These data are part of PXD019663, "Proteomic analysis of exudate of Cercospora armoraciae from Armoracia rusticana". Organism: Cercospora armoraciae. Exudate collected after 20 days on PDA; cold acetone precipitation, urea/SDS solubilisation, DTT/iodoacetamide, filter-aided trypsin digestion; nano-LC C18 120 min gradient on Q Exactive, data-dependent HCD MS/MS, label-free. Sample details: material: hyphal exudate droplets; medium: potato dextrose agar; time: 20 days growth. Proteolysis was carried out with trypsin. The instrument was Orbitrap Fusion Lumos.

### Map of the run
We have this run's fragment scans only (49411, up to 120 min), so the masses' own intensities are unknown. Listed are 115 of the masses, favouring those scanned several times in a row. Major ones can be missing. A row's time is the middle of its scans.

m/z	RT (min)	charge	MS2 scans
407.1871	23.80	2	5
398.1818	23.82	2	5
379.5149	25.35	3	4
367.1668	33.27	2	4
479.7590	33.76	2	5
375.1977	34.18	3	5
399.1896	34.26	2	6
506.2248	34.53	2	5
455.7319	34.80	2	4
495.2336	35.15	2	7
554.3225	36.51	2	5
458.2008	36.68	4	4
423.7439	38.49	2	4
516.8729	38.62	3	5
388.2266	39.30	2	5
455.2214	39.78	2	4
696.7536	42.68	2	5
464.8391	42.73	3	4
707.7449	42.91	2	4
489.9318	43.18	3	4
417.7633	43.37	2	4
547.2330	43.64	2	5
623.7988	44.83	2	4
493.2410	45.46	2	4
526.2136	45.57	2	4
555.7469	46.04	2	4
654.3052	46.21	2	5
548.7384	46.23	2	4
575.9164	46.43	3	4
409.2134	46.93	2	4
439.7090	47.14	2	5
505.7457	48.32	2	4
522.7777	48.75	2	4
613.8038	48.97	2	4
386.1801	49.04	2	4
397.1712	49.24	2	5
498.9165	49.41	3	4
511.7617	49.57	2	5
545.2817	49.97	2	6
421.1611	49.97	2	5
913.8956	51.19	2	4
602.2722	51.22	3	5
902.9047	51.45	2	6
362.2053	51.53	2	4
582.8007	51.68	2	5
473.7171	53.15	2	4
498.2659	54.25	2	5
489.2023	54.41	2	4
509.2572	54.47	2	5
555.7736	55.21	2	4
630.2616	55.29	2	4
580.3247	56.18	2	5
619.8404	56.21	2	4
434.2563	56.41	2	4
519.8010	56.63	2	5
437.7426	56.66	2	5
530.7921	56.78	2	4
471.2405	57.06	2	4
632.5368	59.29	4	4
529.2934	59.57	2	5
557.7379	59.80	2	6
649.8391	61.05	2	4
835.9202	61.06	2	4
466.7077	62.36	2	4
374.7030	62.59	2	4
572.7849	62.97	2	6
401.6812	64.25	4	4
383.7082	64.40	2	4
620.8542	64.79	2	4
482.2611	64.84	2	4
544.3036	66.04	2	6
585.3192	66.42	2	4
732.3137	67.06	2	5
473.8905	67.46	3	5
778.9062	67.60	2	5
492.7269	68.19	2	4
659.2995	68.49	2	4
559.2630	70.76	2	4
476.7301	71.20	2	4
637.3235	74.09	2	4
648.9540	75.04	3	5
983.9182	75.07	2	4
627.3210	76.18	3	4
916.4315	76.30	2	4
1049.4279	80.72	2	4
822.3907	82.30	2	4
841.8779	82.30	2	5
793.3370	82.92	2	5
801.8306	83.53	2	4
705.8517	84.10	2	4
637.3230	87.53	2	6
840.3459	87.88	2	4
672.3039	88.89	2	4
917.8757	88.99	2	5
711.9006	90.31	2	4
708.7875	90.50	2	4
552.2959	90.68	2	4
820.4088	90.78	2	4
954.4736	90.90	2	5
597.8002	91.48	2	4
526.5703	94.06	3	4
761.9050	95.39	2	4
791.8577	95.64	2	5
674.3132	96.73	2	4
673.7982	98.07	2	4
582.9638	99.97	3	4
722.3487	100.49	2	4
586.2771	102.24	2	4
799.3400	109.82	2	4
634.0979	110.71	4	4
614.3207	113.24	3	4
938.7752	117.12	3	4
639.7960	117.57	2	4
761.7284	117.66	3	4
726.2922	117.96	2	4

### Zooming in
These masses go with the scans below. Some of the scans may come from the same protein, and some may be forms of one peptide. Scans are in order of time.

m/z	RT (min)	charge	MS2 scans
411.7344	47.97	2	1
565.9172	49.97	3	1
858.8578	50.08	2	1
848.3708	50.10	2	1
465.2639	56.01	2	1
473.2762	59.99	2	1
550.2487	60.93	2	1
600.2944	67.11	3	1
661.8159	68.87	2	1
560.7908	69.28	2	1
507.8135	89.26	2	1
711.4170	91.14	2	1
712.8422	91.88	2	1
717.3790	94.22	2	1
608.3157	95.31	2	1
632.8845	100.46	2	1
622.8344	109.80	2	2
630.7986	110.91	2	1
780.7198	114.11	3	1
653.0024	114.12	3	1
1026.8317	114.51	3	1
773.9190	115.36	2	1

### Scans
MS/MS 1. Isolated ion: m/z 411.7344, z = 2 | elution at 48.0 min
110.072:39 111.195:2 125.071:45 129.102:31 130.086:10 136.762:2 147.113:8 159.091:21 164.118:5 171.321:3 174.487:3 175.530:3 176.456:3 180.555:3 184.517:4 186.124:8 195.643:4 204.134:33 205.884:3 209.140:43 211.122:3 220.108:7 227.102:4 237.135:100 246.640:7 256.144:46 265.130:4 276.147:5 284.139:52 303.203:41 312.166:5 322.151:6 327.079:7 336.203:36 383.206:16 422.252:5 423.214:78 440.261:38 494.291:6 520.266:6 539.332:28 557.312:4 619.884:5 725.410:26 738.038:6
Fragment ions: {"147.113": "y1", "204.134": "y2", "303.203": "y3", "440.261": "y4", "539.332": "y5", "725.410": "y6", "284.139": "b2", "383.206": "b3", "520.266": "b4", "129.102": "y1-18", "130.086": "y1-17", "186.124": "y2-18", "422.252": "y4-18", "256.144": "a2", "209.140": "internal-VH-28", "237.135": "internal-VH", "336.203": "internal-VHV", "423.214": "internal-WVH", "110.072": "imm(H)", "159.091": "imm(W)"}
Candidate: PWVHVGK
Estimated confidence: 99%
Protein: Glutamate dehydrogenase (CB0940_05186, A0A2G5HJI7, Cercospora beticola)

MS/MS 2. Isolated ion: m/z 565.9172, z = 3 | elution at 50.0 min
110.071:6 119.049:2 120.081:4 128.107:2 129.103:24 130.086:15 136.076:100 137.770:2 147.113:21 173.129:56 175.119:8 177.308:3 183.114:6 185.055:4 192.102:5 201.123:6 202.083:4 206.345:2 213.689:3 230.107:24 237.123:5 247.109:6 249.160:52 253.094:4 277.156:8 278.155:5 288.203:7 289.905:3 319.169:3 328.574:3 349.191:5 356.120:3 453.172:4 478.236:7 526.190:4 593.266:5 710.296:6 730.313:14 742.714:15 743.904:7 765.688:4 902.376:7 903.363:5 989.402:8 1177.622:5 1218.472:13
Fragment ions: {"147.113": "y1", "278.155": "y2", "349.191": "y3", "478.236": "y4", "593.266": "y5", "730.313": "y6", "902.376": "y8", "989.402": "y9", "1218.472": "y11", "277.156": "b2", "129.103": "y1-18", "130.086": "y1-17", "249.160": "a2", "173.129": "internal-TV-28", "183.114": "internal-TV-18", "201.123": "internal-TV", "202.083": "internal-NS", "253.094": "internal-DH", "453.172": "internal-HDEA", "110.071": "imm(H)", "136.076": "imm(Y)"}
Candidate: IYTVDNSGDHDEAMK via the M+1 peak
Estimated confidence: 99%
Protein: 1,3-beta-glucanosyltransferase (CKM354_000148200, A0A9P3F8B1, Cercospora kikuchii)

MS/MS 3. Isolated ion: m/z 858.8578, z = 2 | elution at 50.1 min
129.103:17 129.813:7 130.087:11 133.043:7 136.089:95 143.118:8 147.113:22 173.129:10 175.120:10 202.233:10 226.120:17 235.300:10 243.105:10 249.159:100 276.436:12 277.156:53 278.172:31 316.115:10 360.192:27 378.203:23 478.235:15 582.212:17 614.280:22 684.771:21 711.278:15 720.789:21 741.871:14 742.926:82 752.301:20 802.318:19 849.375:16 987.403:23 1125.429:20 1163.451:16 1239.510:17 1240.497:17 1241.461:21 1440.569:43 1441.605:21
Fragment ions: {"147.113": "y1", "478.235": "y4", "752.301": "y6", "1125.429": "y10", "1440.569": "y13", "720.789": "y13(2+)", "802.318": "y14(2+)", "277.156": "b2", "378.203": "b3", "684.771": "b12(2+)", "129.103": "y1-18", "130.087": "y1-17", "360.192": "b3-18", "711.278": "b13-18(2+)", "249.159": "a2"}
Candidate: IYTVDNSGDHDEAMK, carrying a sodium ion in place of a proton (+21.982 Da) at an undetermined site
Estimated confidence: 90%
Protein: 1,3-beta-glucanosyltransferase (CKM354_000148200, A0A9P3F8B1, Cercospora kikuchii)

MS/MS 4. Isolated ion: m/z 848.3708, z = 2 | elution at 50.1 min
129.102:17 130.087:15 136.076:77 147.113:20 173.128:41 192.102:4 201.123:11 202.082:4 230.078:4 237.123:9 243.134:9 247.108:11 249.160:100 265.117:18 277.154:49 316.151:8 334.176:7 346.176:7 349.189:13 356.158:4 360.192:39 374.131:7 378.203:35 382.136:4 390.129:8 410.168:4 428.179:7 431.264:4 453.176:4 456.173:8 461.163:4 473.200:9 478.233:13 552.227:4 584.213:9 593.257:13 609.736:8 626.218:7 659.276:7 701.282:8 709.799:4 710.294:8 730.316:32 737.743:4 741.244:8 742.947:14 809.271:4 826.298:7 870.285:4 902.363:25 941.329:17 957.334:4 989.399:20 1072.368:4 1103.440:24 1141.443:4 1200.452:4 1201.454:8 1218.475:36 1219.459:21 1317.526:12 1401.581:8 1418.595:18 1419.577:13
Fragment ions: {"147.113": "y1", "349.189": "y3", "478.233": "y4", "593.257": "y5", "730.316": "y6", "902.363": "y8", "989.399": "y9", "1103.440": "y10", "552.227": "y10(2+)", "1218.475": "y11", "609.736": "y11(2+)", "1317.526": "y12", "659.276": "y12(2+)", "1418.595": "y13", "709.799": "y13(2+)", "277.154": "b2", "378.203": "b3", "129.102": "y1-18", "130.087": "y1-17", "1200.452": "y11-18", "1201.454": "y11-17", "1401.581": "y13-17", "701.282": "y13-17(2+)", "360.192": "b3-18", "249.160": "a2", "173.128": "internal-TV-28", "201.123": "internal-TV", "202.082": "internal-NS", "230.078": "internal-DN", "237.123": "internal-YT-28", "247.108": "internal-YT-18", "265.117": "internal-YT", "316.151": "internal-TVD", "374.131": "internal-DNSG", "382.136": "internal-HDE", "453.176": "internal-HDEA", "136.076": "imm(Y)", "710.294": "y13(2+) 13C"}
Candidate: IYTVDNSGDHDEAMK via the M+1 peak
Estimated confidence: 99%
Protein: 1,3-beta-glucanosyltransferase (CKM354_000148200, A0A9P3F8B1, Cercospora kikuchii)

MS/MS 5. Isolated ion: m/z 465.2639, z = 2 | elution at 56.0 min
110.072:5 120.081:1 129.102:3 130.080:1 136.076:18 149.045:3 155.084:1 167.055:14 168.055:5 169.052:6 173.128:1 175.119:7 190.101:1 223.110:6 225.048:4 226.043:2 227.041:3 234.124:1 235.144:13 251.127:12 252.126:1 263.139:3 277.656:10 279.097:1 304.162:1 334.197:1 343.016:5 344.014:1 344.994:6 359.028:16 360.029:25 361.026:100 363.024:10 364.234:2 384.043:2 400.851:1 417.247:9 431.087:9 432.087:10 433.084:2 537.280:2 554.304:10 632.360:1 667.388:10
Fragment ions: {"175.119": "y1", "304.162": "y2", "417.247": "y3", "554.304": "y4", "277.656": "y4(2+)", "667.388": "y5", "334.197": "y5(2+)", "263.139": "b2", "537.280": "y4-17", "235.144": "a2", "364.234": "internal-IHI", "110.072": "imm(H)", "136.076": "imm(Y)"}
Candidate: YVIHIER
Estimated confidence: 95%
Protein: KOW domain-containing protein (CKM354_000500400, A0A9P3CF91, Cercospora kikuchii)

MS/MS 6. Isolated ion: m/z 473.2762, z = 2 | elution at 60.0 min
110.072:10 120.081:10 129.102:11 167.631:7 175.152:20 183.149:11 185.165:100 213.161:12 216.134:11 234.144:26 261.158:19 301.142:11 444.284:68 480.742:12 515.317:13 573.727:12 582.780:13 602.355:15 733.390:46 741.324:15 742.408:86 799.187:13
Fragment ions: {"234.144": "y2", "444.284": "y4", "515.317": "y5", "602.355": "y6", "733.390": "y7", "213.161": "b2", "129.102": "y1-18", "216.134": "y2-18", "185.165": "a2"}
Candidate: VIMSAPLSK
Estimated confidence: 99%
Protein: KOW domain-containing protein (CKM354_000500400, A0A9P3CF91, Cercospora kikuchii)

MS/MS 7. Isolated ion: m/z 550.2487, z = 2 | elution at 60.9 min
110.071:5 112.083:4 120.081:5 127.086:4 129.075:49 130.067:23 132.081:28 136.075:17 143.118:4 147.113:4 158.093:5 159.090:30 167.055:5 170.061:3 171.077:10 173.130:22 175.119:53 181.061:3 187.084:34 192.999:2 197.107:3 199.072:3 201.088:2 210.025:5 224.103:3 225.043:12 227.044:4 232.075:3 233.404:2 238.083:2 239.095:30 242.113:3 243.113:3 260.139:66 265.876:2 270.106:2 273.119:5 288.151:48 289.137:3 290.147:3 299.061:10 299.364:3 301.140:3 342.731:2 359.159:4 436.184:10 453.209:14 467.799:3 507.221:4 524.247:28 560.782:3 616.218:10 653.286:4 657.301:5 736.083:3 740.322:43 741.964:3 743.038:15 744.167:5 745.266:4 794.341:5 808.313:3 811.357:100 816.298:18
Fragment ions: {"175.119": "y1", "290.147": "y2", "453.209": "y3", "524.247": "y4", "653.286": "y5", "740.322": "y6", "811.357": "y7", "158.093": "y1-17", "273.119": "y2-17", "436.184": "y3-17", "507.221": "y4-17", "794.341": "y7-17", "260.139": "a2", "201.088": "internal-EA", "359.159": "internal-ASEA", "136.075": "imm(Y)", "159.090": "imm(W)"}
Candidate: TWASEAYDR via the M+1 peak
Estimated confidence: 99%
Protein: Probable beta-glucosidase G (CKM354_000792100, A0A9P3FJE3, Cercospora kikuchii)

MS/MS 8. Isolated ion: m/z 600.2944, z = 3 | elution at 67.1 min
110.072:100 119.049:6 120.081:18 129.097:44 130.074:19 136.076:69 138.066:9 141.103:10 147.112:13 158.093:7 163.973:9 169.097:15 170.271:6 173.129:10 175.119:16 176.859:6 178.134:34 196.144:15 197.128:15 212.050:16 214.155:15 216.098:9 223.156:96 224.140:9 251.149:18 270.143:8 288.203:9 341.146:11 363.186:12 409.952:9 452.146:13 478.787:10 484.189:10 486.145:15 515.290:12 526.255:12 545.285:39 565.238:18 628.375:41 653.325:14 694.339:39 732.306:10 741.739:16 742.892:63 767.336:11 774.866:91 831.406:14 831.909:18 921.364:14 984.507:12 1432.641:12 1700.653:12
Fragment ions: {"175.119": "y1", "515.290": "y5", "628.375": "y6", "545.285": "y11(2+)", "653.325": "y13(2+)", "774.866": "y16(2+)", "831.406": "y17(2+)", "251.149": "b2", "158.093": "y1-17", "223.156": "a2", "110.072": "imm(H)", "831.909": "y17(2+) 13C"}
Candidate: HIGADTDVPAGDIGVSPR + a sodium ion in place of a proton (+21.982 Da) (site open)
Estimated confidence: 40%
Close rivals: another sequence or form 60%
Protein: Glutamate dehydrogenase (CB0940_05186, A0A2G5HJI7, Cercospora beticola), if the peptide is right

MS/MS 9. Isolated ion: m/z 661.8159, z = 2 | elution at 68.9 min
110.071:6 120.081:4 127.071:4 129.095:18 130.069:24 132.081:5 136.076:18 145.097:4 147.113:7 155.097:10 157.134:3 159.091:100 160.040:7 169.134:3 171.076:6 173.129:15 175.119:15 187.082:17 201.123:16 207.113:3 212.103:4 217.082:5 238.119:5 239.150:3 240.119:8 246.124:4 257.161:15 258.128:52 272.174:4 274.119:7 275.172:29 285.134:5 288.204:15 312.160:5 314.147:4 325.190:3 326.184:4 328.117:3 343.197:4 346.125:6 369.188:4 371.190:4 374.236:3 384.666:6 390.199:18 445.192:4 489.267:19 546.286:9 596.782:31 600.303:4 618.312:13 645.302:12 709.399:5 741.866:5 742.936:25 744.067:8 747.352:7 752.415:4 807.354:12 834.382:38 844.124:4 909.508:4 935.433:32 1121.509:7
Fragment ions: {"147.113": "y1", "275.172": "y2", "390.199": "y3", "489.267": "y4", "618.312": "y5", "747.352": "y6", "834.382": "y7", "935.433": "y8", "1121.509": "y9", "201.123": "b2", "257.161": "y2-18", "600.303": "y5-18", "173.129": "a2", "217.082": "internal-SE", "246.124": "internal-SW-28", "274.119": "internal-SW", "328.117": "internal-SEE-18", "346.125": "internal-SEE", "445.192": "internal-SEEV", "159.091": "imm(W)"}
Candidate: LSWTSEEVDQK via the M+1 peak
Estimated confidence: 99%
Protein: Glutamate dehydrogenase (CB0940_05186, A0A2G5HJI7, Cercospora beticola)

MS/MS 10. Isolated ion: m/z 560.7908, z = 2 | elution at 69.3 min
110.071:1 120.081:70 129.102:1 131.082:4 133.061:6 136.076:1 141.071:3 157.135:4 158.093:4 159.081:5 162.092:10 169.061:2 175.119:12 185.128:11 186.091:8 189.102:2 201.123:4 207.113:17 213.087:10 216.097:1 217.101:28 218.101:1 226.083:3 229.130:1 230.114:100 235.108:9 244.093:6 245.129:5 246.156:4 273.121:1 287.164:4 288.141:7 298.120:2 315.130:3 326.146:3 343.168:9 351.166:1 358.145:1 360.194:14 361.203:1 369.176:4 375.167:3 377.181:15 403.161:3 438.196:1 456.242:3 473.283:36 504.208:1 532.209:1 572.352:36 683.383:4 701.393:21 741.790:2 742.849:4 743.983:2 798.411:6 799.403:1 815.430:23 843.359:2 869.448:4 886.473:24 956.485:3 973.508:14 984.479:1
Fragment ions: {"175.119": "y1", "246.156": "y2", "473.283": "y4", "572.352": "y5", "701.393": "y6", "815.430": "y7", "886.473": "y8", "973.508": "y9", "235.108": "b2", "158.093": "y1-17", "229.130": "y2-17", "683.383": "y6-18", "798.411": "y7-17", "869.448": "y8-17", "956.485": "y9-17", "403.161": "b4-17", "532.209": "b5-17", "207.113": "a2", "216.097": "internal-NE-28", "226.083": "internal-NE-18", "244.093": "internal-NE", "273.121": "internal-SAN", "315.130": "internal-ANE", "456.242": "internal-NEVI", "120.081": "imm(F)"}
Candidate: FSANEVINAR
Estimated confidence: 99%
Protein: 1,3-beta-glucanosyltransferase (CKM354_000148200, A0A9P3F8B1, Cercospora kikuchii)

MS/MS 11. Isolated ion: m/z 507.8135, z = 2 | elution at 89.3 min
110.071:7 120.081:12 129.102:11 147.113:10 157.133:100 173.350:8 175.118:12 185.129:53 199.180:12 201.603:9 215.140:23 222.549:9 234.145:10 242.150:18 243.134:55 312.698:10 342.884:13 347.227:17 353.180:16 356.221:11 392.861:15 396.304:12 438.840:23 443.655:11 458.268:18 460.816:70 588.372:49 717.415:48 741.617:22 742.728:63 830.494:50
Fragment ions: {"147.113": "y1", "234.145": "y2", "347.227": "y3", "588.372": "y5", "717.415": "y6", "830.494": "y7", "185.129": "b2", "129.102": "y1-18", "157.133": "a2", "215.140": "internal-LE-28", "242.150": "internal-LQ", "243.134": "internal-LE", "356.221": "internal-LLE"}
Candidate: ALLELQLSK
Estimated confidence: 99%
Protein: Elongation factor 2 (CKM354_000976500, A0A9P3CQ59, Cercospora kikuchii)

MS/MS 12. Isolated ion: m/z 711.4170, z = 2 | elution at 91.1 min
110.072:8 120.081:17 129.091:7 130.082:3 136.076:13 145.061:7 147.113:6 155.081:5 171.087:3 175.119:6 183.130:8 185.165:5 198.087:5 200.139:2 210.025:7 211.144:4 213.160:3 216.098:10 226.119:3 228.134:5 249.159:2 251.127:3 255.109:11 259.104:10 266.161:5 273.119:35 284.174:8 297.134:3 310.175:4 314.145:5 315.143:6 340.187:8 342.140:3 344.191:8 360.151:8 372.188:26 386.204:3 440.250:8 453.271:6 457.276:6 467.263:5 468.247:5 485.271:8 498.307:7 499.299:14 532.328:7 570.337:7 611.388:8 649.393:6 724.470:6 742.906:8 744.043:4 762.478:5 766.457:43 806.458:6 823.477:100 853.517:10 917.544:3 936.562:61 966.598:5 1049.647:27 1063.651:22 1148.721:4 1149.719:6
Fragment ions: {"175.119": "y1", "499.299": "y5", "570.337": "y6", "766.457": "y8", "823.477": "y9", "936.562": "y10", "1049.647": "y11", "1148.721": "y12", "145.061": "b2", "273.119": "b3", "372.188": "b4", "485.271": "b5", "806.458": "y9-17", "255.109": "b3-18", "467.263": "b5-18", "468.247": "b5-17", "344.191": "a4", "457.276": "a5", "155.081": "internal-GP", "185.165": "internal-VI-28", "198.087": "internal-SQ-18", "200.139": "internal-QV-28", "211.144": "internal-PL", "213.160": "internal-VI", "216.098": "internal-SQ", "226.119": "internal-AGP", "228.134": "internal-QV", "1149.719": "y12 13C"}
Candidate: GSQVILGPVAGPLGR via the M+1 peak
Estimated confidence: 99%
Protein: Probable beta-glucosidase G (CKM354_000792100, A0A9P3FJE3, Cercospora kikuchii)

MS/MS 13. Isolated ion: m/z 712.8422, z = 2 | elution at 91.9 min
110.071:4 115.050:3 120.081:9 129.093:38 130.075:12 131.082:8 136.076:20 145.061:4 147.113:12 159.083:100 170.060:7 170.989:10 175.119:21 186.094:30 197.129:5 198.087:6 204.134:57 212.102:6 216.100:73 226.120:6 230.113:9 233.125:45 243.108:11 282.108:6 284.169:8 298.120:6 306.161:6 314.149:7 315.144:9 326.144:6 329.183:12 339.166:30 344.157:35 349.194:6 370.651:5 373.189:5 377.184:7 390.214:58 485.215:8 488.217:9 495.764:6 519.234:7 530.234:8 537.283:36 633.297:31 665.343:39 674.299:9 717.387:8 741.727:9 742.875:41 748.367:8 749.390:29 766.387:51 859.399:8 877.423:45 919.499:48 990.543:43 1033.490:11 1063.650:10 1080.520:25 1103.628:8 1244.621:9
Fragment ions: {"147.113": "y1", "204.134": "y2", "390.214": "y3", "537.283": "y4", "665.343": "y6", "766.387": "y7", "1080.520": "y9", "216.100": "b3", "344.157": "b4", "530.234": "b5", "373.189": "y3-17", "877.423": "y8-17", "198.087": "b3-18", "326.144": "b4-18", "131.082": "a2", "115.050": "internal-GG", "212.102": "internal-QT-18", "230.113": "internal-QT", "243.108": "internal-GGQ", "315.144": "internal-QW", "377.184": "internal-TGAF", "120.081": "imm(F)"}
Candidate: TGGQWQTGAFWGK via the M+1 peak
Estimated confidence: 99%
Protein: Flavodoxin-like domain-containing protein (CKM354_000630300, A0A9P3CNS8, Cercospora kikuchii)

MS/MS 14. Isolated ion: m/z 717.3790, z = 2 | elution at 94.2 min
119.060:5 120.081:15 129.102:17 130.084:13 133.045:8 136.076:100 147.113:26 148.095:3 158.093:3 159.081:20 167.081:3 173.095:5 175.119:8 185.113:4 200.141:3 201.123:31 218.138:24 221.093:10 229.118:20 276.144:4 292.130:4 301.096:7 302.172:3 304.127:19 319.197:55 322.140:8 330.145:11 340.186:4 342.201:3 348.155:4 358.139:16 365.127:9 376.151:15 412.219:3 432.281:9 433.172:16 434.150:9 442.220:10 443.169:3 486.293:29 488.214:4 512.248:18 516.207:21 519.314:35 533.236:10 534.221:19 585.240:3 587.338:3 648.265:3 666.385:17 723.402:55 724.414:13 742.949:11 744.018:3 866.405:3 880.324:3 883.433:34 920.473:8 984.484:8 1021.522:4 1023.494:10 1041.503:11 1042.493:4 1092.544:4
Fragment ions: {"147.113": "y1", "486.293": "y4", "587.338": "y5", "920.473": "y8", "1021.522": "y9", "229.118": "b2", "342.201": "b3", "129.102": "y1-18", "130.084": "y1-17", "201.123": "a2", "120.081": "imm(F)"}
Candidate: DIIATGEFTPIEK
Estimated confidence: 99%
Protein: Probable beta-glucosidase G (CKM354_000792100, A0A9P3FJE3, Cercospora kikuchii)

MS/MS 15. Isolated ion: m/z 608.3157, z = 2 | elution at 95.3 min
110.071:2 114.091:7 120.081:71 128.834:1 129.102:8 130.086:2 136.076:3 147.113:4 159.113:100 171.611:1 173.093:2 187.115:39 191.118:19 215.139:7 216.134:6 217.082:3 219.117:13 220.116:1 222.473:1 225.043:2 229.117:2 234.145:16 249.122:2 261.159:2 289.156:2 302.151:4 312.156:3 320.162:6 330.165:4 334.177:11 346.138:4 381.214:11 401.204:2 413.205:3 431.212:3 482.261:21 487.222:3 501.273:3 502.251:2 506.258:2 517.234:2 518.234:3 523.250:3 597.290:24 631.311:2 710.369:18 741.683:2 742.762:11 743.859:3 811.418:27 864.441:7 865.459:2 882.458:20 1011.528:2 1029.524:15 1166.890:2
Fragment ions: {"147.113": "y1", "234.145": "y2", "381.214": "y3", "482.261": "y4", "597.290": "y5", "710.369": "y6", "811.418": "y7", "882.458": "y8", "1029.524": "y9", "334.177": "b3", "506.258": "b5", "129.102": "y1-18", "130.086": "y1-17", "216.134": "y2-18", "864.441": "y8-18", "1011.528": "y9-18", "159.113": "a2", "173.093": "internal-AT", "215.139": "internal-TI", "217.082": "internal-DT", "229.117": "internal-ID", "249.122": "internal-TF", "302.151": "internal-FAT-18", "312.156": "internal-TID-18", "320.162": "internal-FAT", "330.165": "internal-TID", "401.204": "internal-ATID", "431.212": "internal-TIDT", "120.081": "imm(F)"}
Candidate: SVFATIDTFSK
Estimated confidence: 99%
Protein: 1,3-beta-glucanosyltransferase (CKM354_000148200, A0A9P3F8B1, Cercospora kikuchii)

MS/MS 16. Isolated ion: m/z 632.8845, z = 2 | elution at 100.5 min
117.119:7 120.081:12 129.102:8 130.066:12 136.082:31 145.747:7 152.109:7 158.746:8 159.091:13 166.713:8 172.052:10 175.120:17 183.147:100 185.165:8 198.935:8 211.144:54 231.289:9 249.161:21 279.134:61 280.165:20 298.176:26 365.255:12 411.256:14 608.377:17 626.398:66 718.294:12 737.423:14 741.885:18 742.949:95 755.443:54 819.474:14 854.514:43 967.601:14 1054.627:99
Fragment ions: {"175.120": "y1", "626.398": "y5", "755.443": "y6", "854.514": "y7", "967.601": "y8", "1054.627": "y9", "211.144": "b2", "298.176": "b3", "411.256": "b4", "737.423": "y6-18", "280.165": "b3-18", "183.147": "a2"}
Candidate: PLSLVEPQILR
Estimated confidence: 99%
Protein: 40S ribosomal protein S16 (CKM354_000100700, A0A9P3F8B5, Cercospora kikuchii)

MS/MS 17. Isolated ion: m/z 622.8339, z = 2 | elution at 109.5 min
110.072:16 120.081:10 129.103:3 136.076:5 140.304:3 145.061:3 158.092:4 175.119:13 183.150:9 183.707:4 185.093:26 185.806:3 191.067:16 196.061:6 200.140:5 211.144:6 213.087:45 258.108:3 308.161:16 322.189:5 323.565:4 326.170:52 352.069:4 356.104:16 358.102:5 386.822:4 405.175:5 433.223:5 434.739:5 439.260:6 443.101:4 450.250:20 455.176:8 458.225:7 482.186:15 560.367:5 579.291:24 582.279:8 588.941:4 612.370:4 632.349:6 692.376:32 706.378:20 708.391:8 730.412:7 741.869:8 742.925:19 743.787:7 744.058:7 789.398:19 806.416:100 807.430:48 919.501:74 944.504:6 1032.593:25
Fragment ions: {"175.119": "y1", "322.189": "y2", "450.250": "y3", "579.291": "y4", "692.376": "y5", "806.416": "y6", "919.501": "y7", "1032.593": "y8", "213.087": "b2", "326.170": "b3", "439.260": "b4", "158.092": "y1-17", "433.223": "y3-17", "789.398": "y6-17", "308.161": "b3-18", "185.093": "a2", "183.150": "internal-PL-28", "211.144": "internal-PL", "258.108": "internal-EQ", "405.175": "internal-EQF", "120.081": "imm(F)"}
Candidate: DPLLNLEQFR
Estimated confidence: 99%
Protein: 1,3-beta-glucanosyltransferase (CKM354_000148200, A0A9P3F8B1, Cercospora kikuchii)

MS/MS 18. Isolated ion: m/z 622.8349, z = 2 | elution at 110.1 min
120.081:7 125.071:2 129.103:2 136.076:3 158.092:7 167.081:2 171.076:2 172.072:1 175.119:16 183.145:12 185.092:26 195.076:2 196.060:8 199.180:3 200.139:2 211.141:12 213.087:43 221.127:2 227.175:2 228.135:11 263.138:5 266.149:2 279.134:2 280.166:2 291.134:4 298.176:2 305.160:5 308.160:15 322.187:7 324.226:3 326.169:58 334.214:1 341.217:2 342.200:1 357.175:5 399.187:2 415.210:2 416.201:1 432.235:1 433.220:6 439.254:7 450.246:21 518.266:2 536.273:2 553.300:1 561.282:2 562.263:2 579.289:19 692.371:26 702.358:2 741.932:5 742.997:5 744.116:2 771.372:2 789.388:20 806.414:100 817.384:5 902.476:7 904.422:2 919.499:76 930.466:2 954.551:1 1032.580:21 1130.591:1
Same precursor as scan 17. Recurring here: that scan's y1, y2, y3, y4, y5, y6, y7 and y8.
Fragment ions: {"175.119": "y1", "322.187": "y2", "450.246": "y3", "579.289": "y4", "692.371": "y5", "806.414": "y6", "919.499": "y7", "1032.580": "y8", "213.087": "b2", "326.169": "b3", "439.254": "b4", "553.300": "b5", "158.092": "y1-17", "305.160": "y2-17", "432.235": "y3-18", "433.220": "y3-17", "561.282": "y4-18", "562.263": "y4-17", "789.388": "y6-17", "902.476": "y7-17", "195.076": "b2-18", "308.160": "b3-18", "536.273": "b5-17", "185.092": "a2", "298.176": "a3", "199.180": "internal-LL-28", "200.139": "internal-LN-28", "227.175": "internal-LL", "228.135": "internal-LN", "324.226": "internal-PLL", "341.217": "internal-LLN", "357.175": "internal-NLE", "120.081": "imm(F)"}
Candidate: DPLLNLEQFR
Estimated confidence: 99%
Protein: 1,3-beta-glucanosyltransferase (CKM354_000148200, A0A9P3F8B1, Cercospora kikuchii)

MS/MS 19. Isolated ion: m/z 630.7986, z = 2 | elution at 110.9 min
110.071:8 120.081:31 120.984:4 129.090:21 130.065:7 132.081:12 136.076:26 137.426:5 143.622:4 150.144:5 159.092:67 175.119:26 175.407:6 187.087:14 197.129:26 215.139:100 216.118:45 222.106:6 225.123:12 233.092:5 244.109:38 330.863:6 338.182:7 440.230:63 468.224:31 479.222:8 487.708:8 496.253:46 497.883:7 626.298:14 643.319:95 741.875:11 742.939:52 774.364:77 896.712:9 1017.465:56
Fragment ions: {"175.119": "y1", "338.182": "y2", "496.253": "y4", "643.319": "y5", "774.364": "y6", "1017.465": "y8", "479.222": "y4-17", "626.298": "y5-17", "225.123": "b2-18", "468.224": "b4-18", "215.139": "a2", "244.109": "internal-GW", "120.081": "imm(F)", "136.076": "imm(Y)", "159.092": "imm(W)"}
Candidate: EIGWMFGTYR via the M+1 peak
Estimated confidence: 99%
Protein: Glutamate dehydrogenase (CB0940_05186, A0A2G5HJI7, Cercospora beticola)

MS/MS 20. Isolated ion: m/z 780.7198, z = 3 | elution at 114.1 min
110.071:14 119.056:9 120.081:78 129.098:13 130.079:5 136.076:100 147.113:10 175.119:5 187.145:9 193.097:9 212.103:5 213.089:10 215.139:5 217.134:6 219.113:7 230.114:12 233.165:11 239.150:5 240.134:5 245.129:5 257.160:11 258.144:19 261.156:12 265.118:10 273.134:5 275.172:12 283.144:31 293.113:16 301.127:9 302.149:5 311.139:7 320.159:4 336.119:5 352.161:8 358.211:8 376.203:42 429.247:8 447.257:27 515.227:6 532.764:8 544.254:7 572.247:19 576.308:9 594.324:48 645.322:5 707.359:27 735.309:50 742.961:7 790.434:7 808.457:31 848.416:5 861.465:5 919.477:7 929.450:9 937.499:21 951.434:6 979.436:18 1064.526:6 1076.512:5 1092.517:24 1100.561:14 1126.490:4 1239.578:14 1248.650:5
Fragment ions: {"147.113": "y1", "275.172": "y2", "447.257": "y4", "594.324": "y5", "808.457": "y7", "937.499": "y8", "1100.561": "y9", "336.119": "b3", "572.247": "b5", "735.309": "b6", "979.436": "b8", "1092.517": "b9", "1239.578": "b10", "257.160": "y2-18", "258.144": "y2-17", "358.211": "y3-18", "429.247": "y4-18", "576.308": "y5-18", "193.097": "a2", "544.254": "a5", "951.434": "a8", "1064.526": "a9", "187.145": "internal-TI-28", "212.103": "internal-TQ-18", "215.139": "internal-TI", "217.134": "internal-PF-28", "219.113": "internal-FA", "230.114": "internal-TQ", "245.129": "internal-PF", "265.118": "internal-YE-28", "273.134": "internal-HY-28", "283.144": "internal-FY-28", "293.113": "internal-YE", "301.127": "internal-HY", "302.149": "internal-FAT-18", "311.139": "internal-FY", "320.159": "internal-FAT", "352.161": "internal-DVH", "515.227": "internal-YDVH", "110.071": "imm(H)", "120.081": "imm(F)", "136.076": "imm(Y)"}
Candidate: GYDVHYPFLFYETIFATQK via the M+1 peak
Estimated confidence: 99%
Protein: DUF1996 domain-containing protein (CKM354_001063500, A0A9P3CQM6, Cercospora kikuchii)

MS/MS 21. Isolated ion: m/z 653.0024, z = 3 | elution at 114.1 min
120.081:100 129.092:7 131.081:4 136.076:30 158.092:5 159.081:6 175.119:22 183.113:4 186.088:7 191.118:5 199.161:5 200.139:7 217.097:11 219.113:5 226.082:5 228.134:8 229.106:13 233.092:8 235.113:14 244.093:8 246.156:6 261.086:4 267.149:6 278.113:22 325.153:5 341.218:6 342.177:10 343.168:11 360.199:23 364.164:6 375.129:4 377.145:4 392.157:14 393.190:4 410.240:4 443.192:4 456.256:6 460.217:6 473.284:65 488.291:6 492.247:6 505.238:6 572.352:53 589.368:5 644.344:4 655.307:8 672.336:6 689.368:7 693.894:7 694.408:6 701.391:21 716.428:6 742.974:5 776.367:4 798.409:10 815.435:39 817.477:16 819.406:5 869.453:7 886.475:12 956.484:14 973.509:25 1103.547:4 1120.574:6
Fragment ions: {"175.119": "y1", "246.156": "y2", "360.199": "y3", "473.284": "y4", "572.352": "y5", "701.391": "y6", "815.435": "y7", "886.475": "y8", "973.509": "y9", "1120.574": "y10", "278.113": "b2", "392.157": "b3", "505.238": "b4", "689.368": "b6", "158.092": "y1-17", "456.256": "y4-17", "798.409": "y7-17", "869.453": "y8-17", "956.484": "y9-17", "1103.547": "y10-17", "261.086": "b2-17", "375.129": "b3-17", "672.336": "b6-17", "819.406": "b7-17", "364.164": "a3", "186.088": "internal-AN", "191.118": "internal-AF-28", "200.139": "internal-NL-28", "219.113": "internal-AF", "226.082": "internal-NE-18", "228.134": "internal-NL", "244.093": "internal-NE", "341.218": "internal-NLL", "342.177": "internal-NNL", "120.081": "imm(F)", "136.076": "imm(Y)"}
Candidate: YNNLLAFFSANEVINAR via the M+1 peak
Estimated confidence: 99%
Protein: 1,3-beta-glucanosyltransferase (CKM354_000148200, A0A9P3F8B1, Cercospora kikuchii)

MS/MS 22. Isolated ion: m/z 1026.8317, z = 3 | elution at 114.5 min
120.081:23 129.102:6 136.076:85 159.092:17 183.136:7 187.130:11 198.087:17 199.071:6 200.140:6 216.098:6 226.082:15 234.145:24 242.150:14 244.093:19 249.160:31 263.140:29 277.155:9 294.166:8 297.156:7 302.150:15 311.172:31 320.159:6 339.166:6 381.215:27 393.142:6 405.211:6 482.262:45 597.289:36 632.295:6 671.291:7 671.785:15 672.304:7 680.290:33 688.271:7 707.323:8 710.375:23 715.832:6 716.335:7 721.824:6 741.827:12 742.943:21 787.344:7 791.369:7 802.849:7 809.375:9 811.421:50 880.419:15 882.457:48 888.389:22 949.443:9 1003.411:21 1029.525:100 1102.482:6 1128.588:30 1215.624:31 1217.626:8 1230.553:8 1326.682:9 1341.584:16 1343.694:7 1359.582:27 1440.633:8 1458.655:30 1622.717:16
Fragment ions: {"234.145": "y2", "381.215": "y3", "482.262": "y4", "597.289": "y5", "710.375": "y6", "811.421": "y7", "882.457": "y8", "1029.525": "y9", "1128.588": "y10", "1215.624": "y11", "1343.694": "y12", "244.093": "b2", "809.375": "b7", "880.419": "b8", "1359.582": "b12", "680.290": "b12(2+)", "1458.655": "b13", "129.102": "y1-18", "226.082": "b2-18", "339.166": "b3-18", "791.369": "b7-18", "949.443": "b9-18", "1341.584": "b12-18", "671.291": "b12-18(2+)", "671.785": "b12-17(2+)", "1440.633": "b13-18", "802.849": "b14-17(2+)", "216.098": "a2", "242.150": "internal-LQ", "249.160": "internal-YL-28", "263.140": "internal-VY", "277.155": "internal-YL", "302.150": "internal-FAT-18", "320.159": "internal-FAT", "393.142": "internal-YND", "405.211": "internal-YLQ", "120.081": "imm(F)", "136.076": "imm(Y)"}
Candidate: ENIDSLHASYNDVYLQSVFATIDTFSK via the M+1 peak
Estimated confidence: 99%
Protein: 1,3-beta-glucanosyltransferase (CKM354_000148200, A0A9P3F8B1, Cercospora kikuchii)

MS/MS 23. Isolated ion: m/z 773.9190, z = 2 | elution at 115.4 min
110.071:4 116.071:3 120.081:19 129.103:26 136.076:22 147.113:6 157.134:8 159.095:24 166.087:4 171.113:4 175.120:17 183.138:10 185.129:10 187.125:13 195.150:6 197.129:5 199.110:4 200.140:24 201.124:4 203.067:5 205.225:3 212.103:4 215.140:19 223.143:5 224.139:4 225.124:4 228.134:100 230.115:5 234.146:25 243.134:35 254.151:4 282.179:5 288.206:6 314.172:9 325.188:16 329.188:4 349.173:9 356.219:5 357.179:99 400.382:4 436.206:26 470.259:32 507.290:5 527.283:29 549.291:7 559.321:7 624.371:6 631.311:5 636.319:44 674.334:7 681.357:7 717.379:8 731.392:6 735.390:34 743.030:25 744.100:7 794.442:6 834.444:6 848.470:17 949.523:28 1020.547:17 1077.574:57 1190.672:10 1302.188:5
Fragment ions: {"147.113": "y1", "234.146": "y2", "349.173": "y3", "436.206": "y4", "549.291": "y5", "636.319": "y6", "735.390": "y7", "848.470": "y8", "949.523": "y9", "1020.547": "y10", "1077.574": "y11", "1190.672": "y12", "228.134": "b2", "357.179": "b3", "470.259": "b4", "527.283": "b5", "129.103": "y1-18", "717.379": "y7-18", "681.357": "b7-18", "794.442": "b8-18", "200.140": "a2", "329.188": "a3", "171.113": "internal-LG", "197.129": "internal-TI-18", "201.124": "internal-SL", "203.067": "internal-SD", "212.103": "internal-GAT-18", "215.140": "internal-TI", "225.124": "internal-IE-18", "230.115": "internal-GAT", "243.134": "internal-IE", "356.219": "internal-IEL"}
Candidate: (+43.01)-AIELGATIVSLSDSK
Estimated confidence: 90%
Protein: Glutamate dehydrogenase (CB0940_05186, A0A2G5HJI7, Cercospora beticola)

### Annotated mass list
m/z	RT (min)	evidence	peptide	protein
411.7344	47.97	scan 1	PWVHVGK	Glutamate dehydrogenase (A0A2G5HJI7)
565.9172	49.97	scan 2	IYTVDNSGDHDEAMK via the M+1 peak	1,3-beta-glucanosyltransferase (A0A9P3F8B1)
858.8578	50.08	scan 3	IYTVDNSGDHDEAMK with a sodium ion in place of a proton (+21.982 Da) (unlocalised)	1,3-beta-glucanosyltransferase (A0A9P3F8B1)
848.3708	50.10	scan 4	IYTVDNSGDHDEAMK via the M+1 peak	1,3-beta-glucanosyltransferase (A0A9P3F8B1)
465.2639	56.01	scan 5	YVIHIER	KOW domain-containing protein (A0A9P3CF91)
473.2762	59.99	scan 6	VIMSAPLSK	KOW domain-containing protein (A0A9P3CF91)
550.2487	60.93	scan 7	TWASEAYDR via the M+1 peak	Probable beta-glucosidase G (A0A9P3FJE3)
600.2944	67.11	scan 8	HIGADTDVPAGDIGVSPR, carrying a sodium ion in place of a proton (+21.982 Da) at an undetermined site (only a guess)	Glutamate dehydrogenase (A0A2G5HJI7), if the peptide is right
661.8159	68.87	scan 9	LSWTSEEVDQK via the M+1 peak	Glutamate dehydrogenase (A0A2G5HJI7)
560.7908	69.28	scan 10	FSANEVINAR	1,3-beta-glucanosyltransferase (A0A9P3F8B1)
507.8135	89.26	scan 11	ALLELQLSK	Elongation factor 2 (A0A9P3CQ59)
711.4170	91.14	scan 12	GSQVILGPVAGPLGR via the M+1 peak	Probable beta-glucosidase G (A0A9P3FJE3)
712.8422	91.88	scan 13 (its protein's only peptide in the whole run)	TGGQWQTGAFWGK via the M+1 peak	Flavodoxin-like domain-containing protein (A0A9P3CNS8) (rests on one peptide)
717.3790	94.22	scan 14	DIIATGEFTPIEK	Probable beta-glucosidase G (A0A9P3FJE3)
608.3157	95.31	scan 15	SVFATIDTFSK	1,3-beta-glucanosyltransferase (A0A9P3F8B1)
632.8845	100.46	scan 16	PLSLVEPQILR	40S ribosomal protein S16 (A0A9P3F8B5)
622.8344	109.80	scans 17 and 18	DPLLNLEQFR	1,3-beta-glucanosyltransferase (A0A9P3F8B1)
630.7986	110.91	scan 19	EIGWMFGTYR via the M+1 peak	Glutamate dehydrogenase (A0A2G5HJI7)
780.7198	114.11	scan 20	GYDVHYPFLFYETIFATQK via the M+1 peak	DUF1996 domain-containing protein (A0A9P3CQM6)
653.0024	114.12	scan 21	YNNLLAFFSANEVINAR via the M+1 peak	1,3-beta-glucanosyltransferase (A0A9P3F8B1)
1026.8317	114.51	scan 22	ENIDSLHASYNDVYLQSVFATIDTFSK via the M+1 peak	1,3-beta-glucanosyltransferase (A0A9P3F8B1)
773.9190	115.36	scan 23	(+43.01)-AIELGATIVSLSDSK	Glutamate dehydrogenase (A0A2G5HJI7)

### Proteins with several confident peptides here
- Scans 1, 9, 19 and 23: 4 peptides of Glutamate dehydrogenase (CB0940_05186, A0A2G5HJI7, Cercospora beticola). These scans cover residues 162-171, 241-255, 305-311 and 395-405 of its 460 residues. Scan 8 may belong here too.
- Scans 2, 3, 4, 10, 15, 17, 18, 21 and 22: 6 peptides of 1,3-beta-glucanosyltransferase (CKM354_000148200, A0A9P3F8B1, Cercospora kikuchii). These scans cover residues 64-73, 89-103 and 126-169 of its 458 residues.
- Scans 5 and 6: 2 peptides of KOW domain-containing protein (CKM354_000500400, A0A9P3CF91, Cercospora kikuchii). These scans cover residues 29-37 and 78-84 of its 135 residues.
- Scans 7, 12 and 14: 3 peptides of Probable beta-glucosidase G (CKM354_000792100, A0A9P3FJE3, Cercospora kikuchii). These scans cover residues 149-163, 522-530 and 798-810 of its 818 residues.